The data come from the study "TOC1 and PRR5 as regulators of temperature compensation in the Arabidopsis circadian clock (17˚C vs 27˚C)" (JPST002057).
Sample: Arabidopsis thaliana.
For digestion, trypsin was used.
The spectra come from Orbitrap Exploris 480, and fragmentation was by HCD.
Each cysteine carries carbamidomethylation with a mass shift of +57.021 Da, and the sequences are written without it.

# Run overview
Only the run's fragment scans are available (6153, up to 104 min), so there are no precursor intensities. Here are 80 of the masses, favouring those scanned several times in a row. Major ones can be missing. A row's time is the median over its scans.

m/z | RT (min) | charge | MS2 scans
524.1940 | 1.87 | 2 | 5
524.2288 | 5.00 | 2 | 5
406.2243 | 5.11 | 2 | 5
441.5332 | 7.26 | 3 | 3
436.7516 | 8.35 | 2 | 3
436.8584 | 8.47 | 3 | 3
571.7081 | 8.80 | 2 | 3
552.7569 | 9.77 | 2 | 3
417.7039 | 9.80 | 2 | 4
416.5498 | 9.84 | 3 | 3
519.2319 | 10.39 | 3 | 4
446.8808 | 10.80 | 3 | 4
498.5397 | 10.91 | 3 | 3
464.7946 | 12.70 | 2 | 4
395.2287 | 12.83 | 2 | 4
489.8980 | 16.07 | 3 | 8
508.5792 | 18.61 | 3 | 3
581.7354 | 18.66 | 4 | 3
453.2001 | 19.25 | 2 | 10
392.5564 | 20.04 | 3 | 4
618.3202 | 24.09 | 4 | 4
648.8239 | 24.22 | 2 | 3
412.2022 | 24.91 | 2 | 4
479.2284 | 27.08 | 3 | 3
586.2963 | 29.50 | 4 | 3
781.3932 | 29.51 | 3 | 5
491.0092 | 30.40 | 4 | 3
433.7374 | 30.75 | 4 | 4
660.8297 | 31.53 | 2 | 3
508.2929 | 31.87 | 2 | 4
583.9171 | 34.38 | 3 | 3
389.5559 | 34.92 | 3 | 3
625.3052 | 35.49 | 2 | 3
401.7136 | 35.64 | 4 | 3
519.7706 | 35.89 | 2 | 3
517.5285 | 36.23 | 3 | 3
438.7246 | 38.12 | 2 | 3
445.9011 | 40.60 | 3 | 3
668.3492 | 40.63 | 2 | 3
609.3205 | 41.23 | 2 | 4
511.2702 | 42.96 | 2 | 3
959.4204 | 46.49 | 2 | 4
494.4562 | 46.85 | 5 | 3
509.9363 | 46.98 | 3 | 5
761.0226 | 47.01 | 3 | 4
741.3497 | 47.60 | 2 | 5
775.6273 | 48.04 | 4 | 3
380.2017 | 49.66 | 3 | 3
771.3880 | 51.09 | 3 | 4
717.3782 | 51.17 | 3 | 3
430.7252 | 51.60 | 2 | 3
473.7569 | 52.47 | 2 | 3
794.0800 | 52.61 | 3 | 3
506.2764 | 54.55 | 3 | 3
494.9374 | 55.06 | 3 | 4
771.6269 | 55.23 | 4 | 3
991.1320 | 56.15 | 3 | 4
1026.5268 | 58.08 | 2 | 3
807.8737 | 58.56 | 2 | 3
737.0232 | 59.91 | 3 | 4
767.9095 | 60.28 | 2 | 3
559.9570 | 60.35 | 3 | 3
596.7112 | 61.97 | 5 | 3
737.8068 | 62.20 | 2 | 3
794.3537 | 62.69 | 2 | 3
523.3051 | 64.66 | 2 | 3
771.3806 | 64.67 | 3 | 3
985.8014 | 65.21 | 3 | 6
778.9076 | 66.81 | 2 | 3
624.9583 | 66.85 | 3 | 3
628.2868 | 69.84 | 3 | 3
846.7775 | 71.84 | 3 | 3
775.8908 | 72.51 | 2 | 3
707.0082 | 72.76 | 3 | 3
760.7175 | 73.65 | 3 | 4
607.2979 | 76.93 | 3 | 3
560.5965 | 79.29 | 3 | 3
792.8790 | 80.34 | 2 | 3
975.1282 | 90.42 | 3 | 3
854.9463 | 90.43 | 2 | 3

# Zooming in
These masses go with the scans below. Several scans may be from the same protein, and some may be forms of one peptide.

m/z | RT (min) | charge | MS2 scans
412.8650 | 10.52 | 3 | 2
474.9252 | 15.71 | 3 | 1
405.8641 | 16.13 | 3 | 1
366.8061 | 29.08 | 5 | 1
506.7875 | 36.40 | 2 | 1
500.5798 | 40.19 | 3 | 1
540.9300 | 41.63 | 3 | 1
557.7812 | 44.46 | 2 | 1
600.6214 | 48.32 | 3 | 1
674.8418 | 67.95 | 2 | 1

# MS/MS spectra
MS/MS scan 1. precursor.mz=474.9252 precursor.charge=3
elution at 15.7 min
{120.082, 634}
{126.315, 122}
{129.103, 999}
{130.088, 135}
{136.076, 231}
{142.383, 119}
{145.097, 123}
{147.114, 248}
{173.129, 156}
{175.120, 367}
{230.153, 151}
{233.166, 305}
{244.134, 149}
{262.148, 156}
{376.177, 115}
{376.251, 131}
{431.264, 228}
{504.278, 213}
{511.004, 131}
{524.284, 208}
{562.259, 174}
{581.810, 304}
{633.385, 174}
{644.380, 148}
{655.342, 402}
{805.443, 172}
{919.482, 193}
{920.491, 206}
Peptide call: LFDKNGDGSITKK, 99%
Protein: Calmodulin-like protein 12 (CML12, P25071)
Peak labels:
{120.082, 634} [imm. F]
{126.315, 122} [?]
{129.103, 999} [y1-H2O]
{130.088, 135} [y1-NH3]
{136.076, 231} [?]
{142.383, 119} [?]
{145.097, 123} [?]
{147.114, 248} [y1]
{173.129, 156} [?]
{175.120, 367} [?]
{230.153, 151} [?]
{233.166, 305} [a2]
{244.134, 149} [b4-NH3^2]
{262.148, 156} [?]
{376.177, 115} [?]
{376.251, 131} [y3]
{431.264, 228} [?]
{504.278, 213} [b4]
{511.004, 131} [?]
{524.284, 208} [y10^2]
{562.259, 174} [?]
{581.810, 304} [y11^2]
{633.385, 174} [y6]
{644.380, 148} [?]
{655.342, 402} [y12^2]
{805.443, 172} [y8]
{919.482, 193} [y9]
{920.491, 206} [y9 13C]

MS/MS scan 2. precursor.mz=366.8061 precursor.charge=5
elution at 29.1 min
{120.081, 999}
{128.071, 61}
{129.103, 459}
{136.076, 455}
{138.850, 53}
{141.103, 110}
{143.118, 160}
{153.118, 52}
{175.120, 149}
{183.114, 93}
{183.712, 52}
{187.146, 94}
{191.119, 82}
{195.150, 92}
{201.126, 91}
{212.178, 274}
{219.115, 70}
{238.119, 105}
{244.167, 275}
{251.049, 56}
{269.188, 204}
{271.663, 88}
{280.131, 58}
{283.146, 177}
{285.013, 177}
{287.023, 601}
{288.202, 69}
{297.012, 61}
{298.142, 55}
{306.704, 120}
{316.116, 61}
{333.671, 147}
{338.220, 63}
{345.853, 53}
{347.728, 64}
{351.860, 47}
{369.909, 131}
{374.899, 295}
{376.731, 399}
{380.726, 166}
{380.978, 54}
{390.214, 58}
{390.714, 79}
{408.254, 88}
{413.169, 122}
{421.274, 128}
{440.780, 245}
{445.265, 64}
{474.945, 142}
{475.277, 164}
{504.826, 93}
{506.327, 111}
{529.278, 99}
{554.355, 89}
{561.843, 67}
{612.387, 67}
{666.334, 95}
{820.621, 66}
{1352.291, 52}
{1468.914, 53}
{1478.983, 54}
Peptide call: FYPAEDVKKPLPNRR, 99%
Protein: Large ribosomal subunit protein eL6y (RPL6B, Q9C9C6) (or a close relative)
Peak labels:
{120.081, 999} [imm. F]
{128.071, 61} [?]
{129.103, 459} [?]
{136.076, 455} [imm. Y]
{138.850, 53} [?]
{141.103, 110} [?]
{143.118, 160} [?]
{153.118, 52} [?]
{175.120, 149} [y1]
{183.114, 93} [?]
{183.712, 52} [?]
{187.146, 94} [?]
{191.119, 82} [?]
{195.150, 92} [?]
{201.126, 91} [?]
{212.178, 274} [?]
{219.115, 70} [?]
{238.119, 105} [?]
{244.167, 275} [?]
{251.049, 56} [?]
{269.188, 204} [?]
{271.663, 88} [y4^2]
{280.131, 58} [int PAE-H2O]
{283.146, 177} [a2]
{285.013, 177} [?]
{287.023, 601} [?]
{288.202, 69} [?]
{297.012, 61} [?]
{298.142, 55} [int PAE]
{306.704, 120} [?]
{316.116, 61} [int AED]
{333.671, 147} [?]
{338.220, 63} [?]
{345.853, 53} [?]
{347.728, 64} [?]
{351.860, 47} [?]
{369.909, 131} [y9^3]
{374.899, 295} [?]
{376.731, 399} [y6^2]
{380.726, 166} [?]
{380.978, 54} [?]
{390.214, 58} [?]
{390.714, 79} [?]
{408.254, 88} [y10^3]
{413.169, 122} [int PAED]
{421.274, 128} [?]
{440.780, 245} [y7^2]
{445.265, 64} [y3]
{474.945, 142} [y12^3]
{475.277, 164} [y12^3 13C]
{504.826, 93} [y8^2]
{506.327, 111} [?]
{529.278, 99} [?]
{554.355, 89} [y9^2]
{561.843, 67} [?]
{612.387, 67} [?]
{666.334, 95} [?]
{820.621, 66} [?]
{1352.291, 52} [?]
{1468.914, 53} [?]
{1478.983, 54} [?]

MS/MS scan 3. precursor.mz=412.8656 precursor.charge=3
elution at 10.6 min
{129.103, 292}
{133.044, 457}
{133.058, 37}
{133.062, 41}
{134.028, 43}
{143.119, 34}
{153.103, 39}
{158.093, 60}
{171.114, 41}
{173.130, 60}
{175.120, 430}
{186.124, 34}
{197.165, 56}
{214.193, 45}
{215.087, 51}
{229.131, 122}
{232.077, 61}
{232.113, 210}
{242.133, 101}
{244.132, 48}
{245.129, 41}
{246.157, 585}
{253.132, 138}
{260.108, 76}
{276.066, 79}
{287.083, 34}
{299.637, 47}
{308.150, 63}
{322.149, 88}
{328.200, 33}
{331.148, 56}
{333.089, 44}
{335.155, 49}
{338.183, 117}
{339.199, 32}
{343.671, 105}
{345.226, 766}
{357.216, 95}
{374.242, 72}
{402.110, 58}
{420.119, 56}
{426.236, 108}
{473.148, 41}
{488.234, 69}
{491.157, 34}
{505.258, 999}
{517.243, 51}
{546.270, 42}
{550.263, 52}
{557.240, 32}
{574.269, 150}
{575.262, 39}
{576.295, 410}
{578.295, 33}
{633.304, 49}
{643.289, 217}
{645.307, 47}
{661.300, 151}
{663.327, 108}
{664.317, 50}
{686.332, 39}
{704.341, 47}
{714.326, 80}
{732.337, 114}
Peptide call: KIDCGSACVAR, 99%
Protein: Gibberellin-regulated protein 1 (GASA1, P46689)
Peak labels:
{129.103, 292} [?]
{133.044, 457} [imm. C(cam)]
{133.058, 37} [?]
{133.062, 41} [?]
{134.028, 43} [?]
{143.119, 34} [int VA-CO]
{153.103, 39} [?]
{158.093, 60} [y1-NH3]
{171.114, 41} [int VA]
{173.130, 60} [?]
{175.120, 430} [y1]
{186.124, 34} [?]
{197.165, 56} [?]
{214.193, 45} [a2]
{215.087, 51} [?]
{229.131, 122} [y2-NH3]
{232.077, 61} [int AC]
{232.113, 210} [int CV-CO]
{242.133, 101} [?]
{244.132, 48} [?]
{245.129, 41} [?]
{246.157, 585} [y2]
{253.132, 138} [y4^2]
{260.108, 76} [int CV]
{276.066, 79} [int DC]
{287.083, 34} [?]
{299.637, 47} [?]
{308.150, 63} [?]
{322.149, 88} [b6-H2O^2]
{328.200, 33} [y3-NH3]
{331.148, 56} [int ACV]
{333.089, 44} [int DCG]
{335.155, 49} [?]
{338.183, 117} [?]
{339.199, 32} [?]
{343.671, 105} [?]
{345.226, 766} [y3]
{357.216, 95} [b3]
{374.242, 72} [?]
{402.110, 58} [?]
{420.119, 56} [int DCGS]
{426.236, 108} [?]
{473.148, 41} [?]
{488.234, 69} [y4-NH3]
{491.157, 34} [?]
{505.258, 999} [y4]
{517.243, 51} [b4]
{546.270, 42} [a5]
{550.263, 52} [?]
{557.240, 32} [b5-NH3]
{574.269, 150} [b5]
{575.262, 39} [?]
{576.295, 410} [y5]
{578.295, 33} [?]
{633.304, 49} [a6]
{643.289, 217} [b6-H2O]
{645.307, 47} [?]
{661.300, 151} [b6]
{663.327, 108} [y6]
{664.317, 50} [?]
{686.332, 39} [?]
{704.341, 47} [a7]
{714.326, 80} [b7-H2O]
{732.337, 114} [b7]

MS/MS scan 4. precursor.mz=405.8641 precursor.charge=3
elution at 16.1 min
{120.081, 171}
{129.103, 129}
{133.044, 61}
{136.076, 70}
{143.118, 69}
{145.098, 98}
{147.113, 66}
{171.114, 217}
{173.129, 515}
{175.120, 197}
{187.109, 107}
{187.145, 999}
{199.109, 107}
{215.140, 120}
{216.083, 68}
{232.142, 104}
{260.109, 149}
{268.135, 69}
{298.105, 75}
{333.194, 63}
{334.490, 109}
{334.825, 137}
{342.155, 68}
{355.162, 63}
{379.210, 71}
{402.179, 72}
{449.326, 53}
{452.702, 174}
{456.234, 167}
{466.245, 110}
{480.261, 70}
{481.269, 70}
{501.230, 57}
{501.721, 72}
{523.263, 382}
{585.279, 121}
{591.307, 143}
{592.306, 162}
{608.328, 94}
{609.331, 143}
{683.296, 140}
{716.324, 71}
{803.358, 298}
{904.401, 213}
Peptide call: TLPTSMESHGR, 99%
Protein: Two-component response regulator-like APRR1 (APRR1, Q9LKL2)
Peak labels:
{120.081, 171} [?]
{129.103, 129} [?]
{133.044, 61} [?]
{136.076, 70} [?]
{143.118, 69} [?]
{145.098, 98} [?]
{147.113, 66} [?]
{171.114, 217} [?]
{173.129, 515} [?]
{175.120, 197} [y1]
{187.109, 107} [?]
{187.145, 999} [a2]
{199.109, 107} [?]
{215.140, 120} [b2]
{216.083, 68} [?]
{232.142, 104} [y2]
{260.109, 149} [?]
{268.135, 69} [?]
{298.105, 75} [?]
{333.194, 63} [?]
{334.490, 109} [y9^3]
{334.825, 137} [y9^3 13C]
{342.155, 68} [?]
{355.162, 63} [?]
{379.210, 71} [?]
{402.179, 72} [y7^2]
{449.326, 53} [?]
{452.702, 174} [y8^2]
{456.234, 167} [y4]
{466.245, 110} [?]
{480.261, 70} [?]
{481.269, 70} [?]
{501.230, 57} [y9^2]
{501.721, 72} [?]
{523.263, 382} [?]
{585.279, 121} [y5]
{591.307, 143} [?]
{592.306, 162} [?]
{608.328, 94} [?]
{609.331, 143} [?]
{683.296, 140} [?]
{716.324, 71} [y6]
{803.358, 298} [y7]
{904.401, 213} [y8]

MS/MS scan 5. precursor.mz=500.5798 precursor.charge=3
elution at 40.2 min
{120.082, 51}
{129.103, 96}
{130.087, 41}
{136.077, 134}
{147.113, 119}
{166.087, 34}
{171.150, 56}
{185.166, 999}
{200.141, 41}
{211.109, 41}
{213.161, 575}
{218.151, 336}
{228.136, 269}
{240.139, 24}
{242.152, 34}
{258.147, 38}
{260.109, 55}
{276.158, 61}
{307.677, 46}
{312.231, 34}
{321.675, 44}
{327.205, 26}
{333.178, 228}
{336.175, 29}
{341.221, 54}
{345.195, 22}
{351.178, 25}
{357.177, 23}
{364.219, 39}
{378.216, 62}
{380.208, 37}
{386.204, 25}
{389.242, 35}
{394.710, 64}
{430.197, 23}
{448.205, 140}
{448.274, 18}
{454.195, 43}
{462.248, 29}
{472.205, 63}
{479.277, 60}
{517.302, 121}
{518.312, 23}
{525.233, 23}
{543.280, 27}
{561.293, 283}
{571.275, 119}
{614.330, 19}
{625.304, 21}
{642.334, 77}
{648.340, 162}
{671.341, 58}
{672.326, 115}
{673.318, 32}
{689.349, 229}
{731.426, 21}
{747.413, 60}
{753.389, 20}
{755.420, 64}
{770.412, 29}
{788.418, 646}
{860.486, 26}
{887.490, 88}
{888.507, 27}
Peptide call: unidentified
A peptide near this m/z would explain some peaks: KNHVYLVMGAIEK (3+), giving y1 147.113, y2 276.158, y3 389.242, y5 517.302, b5 642.334, y6 648.340, b6 755.420, y8 860.486

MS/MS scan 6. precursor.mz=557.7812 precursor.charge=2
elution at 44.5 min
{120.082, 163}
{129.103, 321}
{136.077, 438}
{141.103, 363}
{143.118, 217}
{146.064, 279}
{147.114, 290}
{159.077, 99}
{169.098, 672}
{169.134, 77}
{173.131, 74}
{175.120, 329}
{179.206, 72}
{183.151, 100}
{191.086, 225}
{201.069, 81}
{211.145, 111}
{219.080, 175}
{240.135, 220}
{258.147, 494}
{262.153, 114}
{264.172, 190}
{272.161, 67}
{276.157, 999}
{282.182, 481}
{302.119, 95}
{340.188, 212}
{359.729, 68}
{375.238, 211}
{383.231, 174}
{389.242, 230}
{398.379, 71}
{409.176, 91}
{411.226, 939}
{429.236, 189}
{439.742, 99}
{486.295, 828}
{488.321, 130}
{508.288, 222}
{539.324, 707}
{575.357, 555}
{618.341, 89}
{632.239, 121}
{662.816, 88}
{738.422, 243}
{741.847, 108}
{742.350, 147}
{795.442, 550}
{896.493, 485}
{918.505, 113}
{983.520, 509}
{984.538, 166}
Peptide call: MSTGYSILSR, 99%
Protein: Proteasome subunit beta type-1 (PBF1, P42742)
Peak labels:
{120.082, 163} [?]
{129.103, 321} [?]
{136.077, 438} [imm. Y]
{141.103, 363} [?]
{143.118, 217} [?]
{146.064, 279} [?]
{147.114, 290} [?]
{159.077, 99} [?]
{169.098, 672} [?]
{169.134, 77} [?]
{173.131, 74} [?]
{175.120, 329} [y1]
{179.206, 72} [?]
{183.151, 100} [?]
{191.086, 225} [a2]
{201.069, 81} [b2-H2O]
{211.145, 111} [?]
{219.080, 175} [b2]
{240.135, 220} [?]
{258.147, 494} [?]
{262.153, 114} [y2]
{264.172, 190} [?]
{272.161, 67} [?]
{276.157, 999} [?]
{282.182, 481} [?]
{302.119, 95} [b3-H2O]
{340.188, 212} [?]
{359.729, 68} [?]
{375.238, 211} [y3]
{383.231, 174} [?]
{389.242, 230} [?]
{398.379, 71} [?]
{409.176, 91} [int STGY]
{411.226, 939} [?]
{429.236, 189} [?]
{439.742, 99} [y8-H2O^2]
{486.295, 828} [?]
{488.321, 130} [y4]
{508.288, 222} [?]
{539.324, 707} [?]
{575.357, 555} [y5]
{618.341, 89} [?]
{632.239, 121} [?]
{662.816, 88} [?]
{738.422, 243} [y6]
{741.847, 108} [?]
{742.350, 147} [?]
{795.442, 550} [y7]
{896.493, 485} [y8]
{918.505, 113} [?]
{983.520, 509} [y9]
{984.538, 166} [?]

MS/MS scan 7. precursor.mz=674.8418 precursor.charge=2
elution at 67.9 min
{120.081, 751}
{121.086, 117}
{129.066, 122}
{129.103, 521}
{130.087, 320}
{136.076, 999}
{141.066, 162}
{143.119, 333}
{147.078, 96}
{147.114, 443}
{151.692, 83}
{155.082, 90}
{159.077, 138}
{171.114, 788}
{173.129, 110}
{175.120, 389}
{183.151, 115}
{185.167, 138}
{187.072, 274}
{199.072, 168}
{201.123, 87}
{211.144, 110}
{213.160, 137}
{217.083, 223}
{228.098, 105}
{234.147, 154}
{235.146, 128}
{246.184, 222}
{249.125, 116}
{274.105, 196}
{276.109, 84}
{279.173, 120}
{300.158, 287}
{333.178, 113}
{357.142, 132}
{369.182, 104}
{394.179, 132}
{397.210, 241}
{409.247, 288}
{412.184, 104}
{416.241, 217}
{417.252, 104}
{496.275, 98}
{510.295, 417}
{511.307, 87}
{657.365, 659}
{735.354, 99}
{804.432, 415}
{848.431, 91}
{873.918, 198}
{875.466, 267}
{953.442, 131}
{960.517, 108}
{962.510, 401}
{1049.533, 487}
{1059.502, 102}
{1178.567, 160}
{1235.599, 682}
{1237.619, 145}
Peptide call: IGESSAFFTYVK, 99%
Protein: Two-component response regulator-like APRR1 (APRR1, Q9LKL2)
Peak labels:
{120.081, 751} [imm. F]
{121.086, 117} [imm. F 13C]
{129.066, 122} [?]
{129.103, 521} [y1-H2O]
{130.087, 320} [y1-NH3]
{136.076, 999} [imm. Y]
{141.066, 162} [int SA-H2O]
{143.119, 333} [a2]
{147.078, 96} [?]
{147.114, 443} [y1]
{151.692, 83} [?]
{155.082, 90} [?]
{159.077, 138} [int SA]
{171.114, 788} [b2]
{173.129, 110} [?]
{175.120, 389} [?]
{183.151, 115} [?]
{185.167, 138} [?]
{187.072, 274} [int GE]
{199.072, 168} [int ES-H2O]
{201.123, 87} [?]
{211.144, 110} [?]
{213.160, 137} [?]
{217.083, 223} [int ES]
{228.098, 105} [?]
{234.147, 154} [?]
{235.146, 128} [?]
{246.184, 222} [y2]
{249.125, 116} [int FT]
{274.105, 196} [int GES]
{276.109, 84} [?]
{279.173, 120} [?]
{300.158, 287} [b3]
{333.178, 113} [?]
{357.142, 132} [?]
{369.182, 104} [b4-H2O]
{394.179, 132} [?]
{397.210, 241} [?]
{409.247, 288} [y3]
{412.184, 104} [?]
{416.241, 217} [?]
{417.252, 104} [?]
{496.275, 98} [?]
{510.295, 417} [y4]
{511.307, 87} [?]
{657.365, 659} [y5]
{735.354, 99} [?]
{804.432, 415} [y6]
{848.431, 91} [?]
{873.918, 198} [?]
{875.466, 267} [y7]
{953.442, 131} [?]
{960.517, 108} [?]
{962.510, 401} [y8]
{1049.533, 487} [y9]
{1059.502, 102} [?]
{1178.567, 160} [y10]
{1235.599, 682} [y11]
{1237.619, 145} [?]

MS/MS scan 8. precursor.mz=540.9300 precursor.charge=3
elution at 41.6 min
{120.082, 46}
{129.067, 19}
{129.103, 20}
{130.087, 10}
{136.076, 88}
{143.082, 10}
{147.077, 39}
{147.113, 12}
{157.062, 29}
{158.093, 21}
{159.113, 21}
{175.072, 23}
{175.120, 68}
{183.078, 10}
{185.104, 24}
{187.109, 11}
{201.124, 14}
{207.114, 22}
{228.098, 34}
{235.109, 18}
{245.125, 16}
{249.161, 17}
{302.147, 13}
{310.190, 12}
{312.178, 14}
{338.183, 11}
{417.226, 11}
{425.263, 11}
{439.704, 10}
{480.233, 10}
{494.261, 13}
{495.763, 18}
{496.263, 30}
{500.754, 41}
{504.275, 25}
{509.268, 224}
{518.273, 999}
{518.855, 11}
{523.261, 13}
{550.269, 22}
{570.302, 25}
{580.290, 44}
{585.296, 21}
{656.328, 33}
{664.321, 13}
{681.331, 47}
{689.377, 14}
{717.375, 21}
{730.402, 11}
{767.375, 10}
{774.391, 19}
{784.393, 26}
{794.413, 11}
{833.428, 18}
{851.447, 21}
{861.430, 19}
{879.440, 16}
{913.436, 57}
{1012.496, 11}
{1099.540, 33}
Peptide call: SSAYLSVEQACIHR, 99%
Protein: Small ribosomal subunit protein bS1c (RPS1, Q93VC7)
Peak labels:
{120.082, 46} [?]
{129.067, 19} [?]
{129.103, 20} [?]
{130.087, 10} [?]
{136.076, 88} [imm. Y]
{143.082, 10} [?]
{147.077, 39} [a2]
{147.113, 12} [?]
{157.062, 29} [b2-H2O]
{158.093, 21} [y1-NH3]
{159.113, 21} [?]
{175.072, 23} [b2]
{175.120, 68} [y1]
{183.078, 10} [?]
{185.104, 24} [?]
{187.109, 11} [?]
{201.124, 14} [?]
{207.114, 22} [?]
{228.098, 34} [b3-H2O]
{235.109, 18} [?]
{245.125, 16} [?]
{249.161, 17} [?]
{302.147, 13} [?]
{310.190, 12} [?]
{312.178, 14} [y2]
{338.183, 11} [?]
{417.226, 11} [?]
{425.263, 11} [y3]
{439.704, 10} [?]
{480.233, 10} [?]
{494.261, 13} [?]
{495.763, 18} [?]
{496.263, 30} [?]
{500.754, 41} [?]
{504.275, 25} [?]
{509.268, 224} [?]
{518.273, 999} [?]
{518.855, 11} [?]
{523.261, 13} [?]
{550.269, 22} [y9^2]
{570.302, 25} [?]
{580.290, 44} [?]
{585.296, 21} [y4]
{656.328, 33} [y5]
{664.321, 13} [?]
{681.331, 47} [?]
{689.377, 14} [?]
{717.375, 21} [?]
{730.402, 11} [?]
{767.375, 10} [y13^2]
{774.391, 19} [?]
{784.393, 26} [y6]
{794.413, 11} [?]
{833.428, 18} [?]
{851.447, 21} [?]
{861.430, 19} [?]
{879.440, 16} [?]
{913.436, 57} [y7]
{1012.496, 11} [y8]
{1099.540, 33} [y9]

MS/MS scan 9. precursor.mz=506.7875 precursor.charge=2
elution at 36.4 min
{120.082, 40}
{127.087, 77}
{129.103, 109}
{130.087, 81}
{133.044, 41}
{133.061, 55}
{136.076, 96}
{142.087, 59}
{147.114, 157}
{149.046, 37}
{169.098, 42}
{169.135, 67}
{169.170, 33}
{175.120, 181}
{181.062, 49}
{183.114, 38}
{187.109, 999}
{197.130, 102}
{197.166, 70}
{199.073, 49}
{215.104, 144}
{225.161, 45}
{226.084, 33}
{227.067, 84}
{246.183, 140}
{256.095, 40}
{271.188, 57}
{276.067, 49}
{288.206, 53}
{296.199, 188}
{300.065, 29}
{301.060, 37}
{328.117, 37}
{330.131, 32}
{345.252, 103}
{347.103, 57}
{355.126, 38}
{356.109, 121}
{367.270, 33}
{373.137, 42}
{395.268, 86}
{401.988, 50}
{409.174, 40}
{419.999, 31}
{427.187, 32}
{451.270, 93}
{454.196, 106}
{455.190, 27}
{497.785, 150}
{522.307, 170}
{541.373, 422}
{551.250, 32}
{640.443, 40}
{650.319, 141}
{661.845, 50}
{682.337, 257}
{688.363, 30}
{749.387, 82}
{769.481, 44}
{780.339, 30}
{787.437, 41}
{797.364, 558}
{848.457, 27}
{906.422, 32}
Peptide call: QDEVPVVVK, 99%
Protein: Two-component response regulator-like APRR1 (APRR1, Q9LKL2)
Peak labels:
{120.082, 40} [?]
{127.087, 77} [?]
{129.103, 109} [y1-H2O]
{130.087, 81} [y1-NH3]
{133.044, 41} [?]
{133.061, 55} [?]
{136.076, 96} [?]
{142.087, 59} [?]
{147.114, 157} [y1]
{149.046, 37} [?]
{169.098, 42} [?]
{169.135, 67} [?]
{169.170, 33} [?]
{175.120, 181} [?]
{181.062, 49} [?]
{183.114, 38} [?]
{187.109, 999} [?]
{197.130, 102} [?]
{197.166, 70} [?]
{199.073, 49} [?]
{215.104, 144} [?]
{225.161, 45} [?]
{226.084, 33} [b2-H2O]
{227.067, 84} [b2-NH3]
{246.183, 140} [y2]
{256.095, 40} [?]
{271.188, 57} [y5^2]
{276.067, 49} [?]
{288.206, 53} [?]
{296.199, 188} [int VPV]
{300.065, 29} [?]
{301.060, 37} [?]
{328.117, 37} [?]
{330.131, 32} [?]
{345.252, 103} [y3]
{347.103, 57} [?]
{355.126, 38} [b3-H2O]
{356.109, 121} [b3-NH3]
{367.270, 33} [?]
{373.137, 42} [b3]
{395.268, 86} [int VPVV]
{401.988, 50} [?]
{409.174, 40} [?]
{419.999, 31} [?]
{427.187, 32} [?]
{451.270, 93} [?]
{454.196, 106} [b4-H2O]
{455.190, 27} [?]
{497.785, 150} [prec-H2O^2]
{522.307, 170} [?]
{541.373, 422} [y5]
{551.250, 32} [b5-H2O]
{640.443, 40} [y6]
{650.319, 141} [b6-H2O]
{661.845, 50} [?]
{682.337, 257} [?]
{688.363, 30} [?]
{749.387, 82} [b7-H2O]
{769.481, 44} [y7]
{780.339, 30} [?]
{787.437, 41} [?]
{797.364, 558} [?]
{848.457, 27} [b8-H2O]
{906.422, 32} [?]
Likely also present: DVDCAYLR (2+), giving y1 175.120, b2 215.104, y2 288.206, b3 330.131, y3 451.270, y4 522.307, y5 682.337, y6 797.364

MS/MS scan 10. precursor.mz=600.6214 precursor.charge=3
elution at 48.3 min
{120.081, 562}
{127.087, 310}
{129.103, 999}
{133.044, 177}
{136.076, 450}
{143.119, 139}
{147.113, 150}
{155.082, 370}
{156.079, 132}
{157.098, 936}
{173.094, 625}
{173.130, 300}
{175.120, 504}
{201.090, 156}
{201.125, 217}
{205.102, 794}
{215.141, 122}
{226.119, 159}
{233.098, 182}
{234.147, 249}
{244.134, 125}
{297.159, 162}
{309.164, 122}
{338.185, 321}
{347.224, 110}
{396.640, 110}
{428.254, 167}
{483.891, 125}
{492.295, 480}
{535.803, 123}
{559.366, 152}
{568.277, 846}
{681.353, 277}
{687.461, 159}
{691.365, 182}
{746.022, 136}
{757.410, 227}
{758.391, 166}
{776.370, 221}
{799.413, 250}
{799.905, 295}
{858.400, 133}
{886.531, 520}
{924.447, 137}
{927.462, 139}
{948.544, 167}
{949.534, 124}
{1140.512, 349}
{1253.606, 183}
Peptide call: TMADKLTDDQITEYR, 99%
Protein: Calmodulin-like protein 12 (CML12, P25071)
Peak labels:
{120.081, 562} [?]
{127.087, 310} [?]
{129.103, 999} [?]
{133.044, 177} [?]
{136.076, 450} [imm. Y]
{143.119, 139} [?]
{147.113, 150} [?]
{155.082, 370} [?]
{156.079, 132} [?]
{157.098, 936} [?]
{173.094, 625} [?]
{173.130, 300} [?]
{175.120, 504} [y1]
{201.090, 156} [?]
{201.125, 217} [?]
{205.102, 794} [a2]
{215.141, 122} [?]
{226.119, 159} [?]
{233.098, 182} [b2]
{234.147, 249} [?]
{244.134, 125} [?]
{297.159, 162} [?]
{309.164, 122} [?]
{338.185, 321} [y2]
{347.224, 110} [?]
{396.640, 110} [?]
{428.254, 167} [int ADKL]
{483.891, 125} [?]
{492.295, 480} [?]
{535.803, 123} [?]
{559.366, 152} [?]
{568.277, 846} [y4]
{681.353, 277} [y5]
{687.461, 159} [?]
{691.365, 182} [y11^2]
{746.022, 136} [?]
{757.410, 227} [?]
{758.391, 166} [?]
{776.370, 221} [?]
{799.413, 250} [?]
{799.905, 295} [?]
{858.400, 133} [b8-H2O]
{886.531, 520} [?]
{924.447, 137} [y7]
{927.462, 139} [?]
{948.544, 167} [?]
{949.534, 124} [?]
{1140.512, 349} [y9]
{1253.606, 183} [y10]

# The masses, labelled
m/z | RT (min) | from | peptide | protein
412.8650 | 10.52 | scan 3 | KIDCGSACVAR | GASA1
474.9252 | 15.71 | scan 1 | LFDKNGDGSITKK | CML12
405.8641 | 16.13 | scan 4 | TLPTSMESHGR | APRR1
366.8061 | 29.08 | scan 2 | FYPAEDVKKPLPNRR | RPL6B (or a close relative)
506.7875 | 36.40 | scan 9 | QDEVPVVVK | APRR1
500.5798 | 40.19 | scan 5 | unlabelled | -
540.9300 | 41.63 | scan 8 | SSAYLSVEQACIHR | RPS1
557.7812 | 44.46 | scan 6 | MSTGYSILSR | PBF1
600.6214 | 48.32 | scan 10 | TMADKLTDDQITEYR | CML12
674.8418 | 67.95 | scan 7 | IGESSAFFTYVK | APRR1

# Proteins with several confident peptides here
- Scans 1 and 10: 2 peptides of Calmodulin-like protein 12 (CML12, P25071). These scans cover residues 19-31 and 89-103 of its 324 residues.
- Scans 4, 7 and 9: 3 peptides of Two-component response regulator-like APRR1 (APRR1, Q9LKL2). These scans cover residues 103-111, 264-275 and 400-410 of its 618 residues.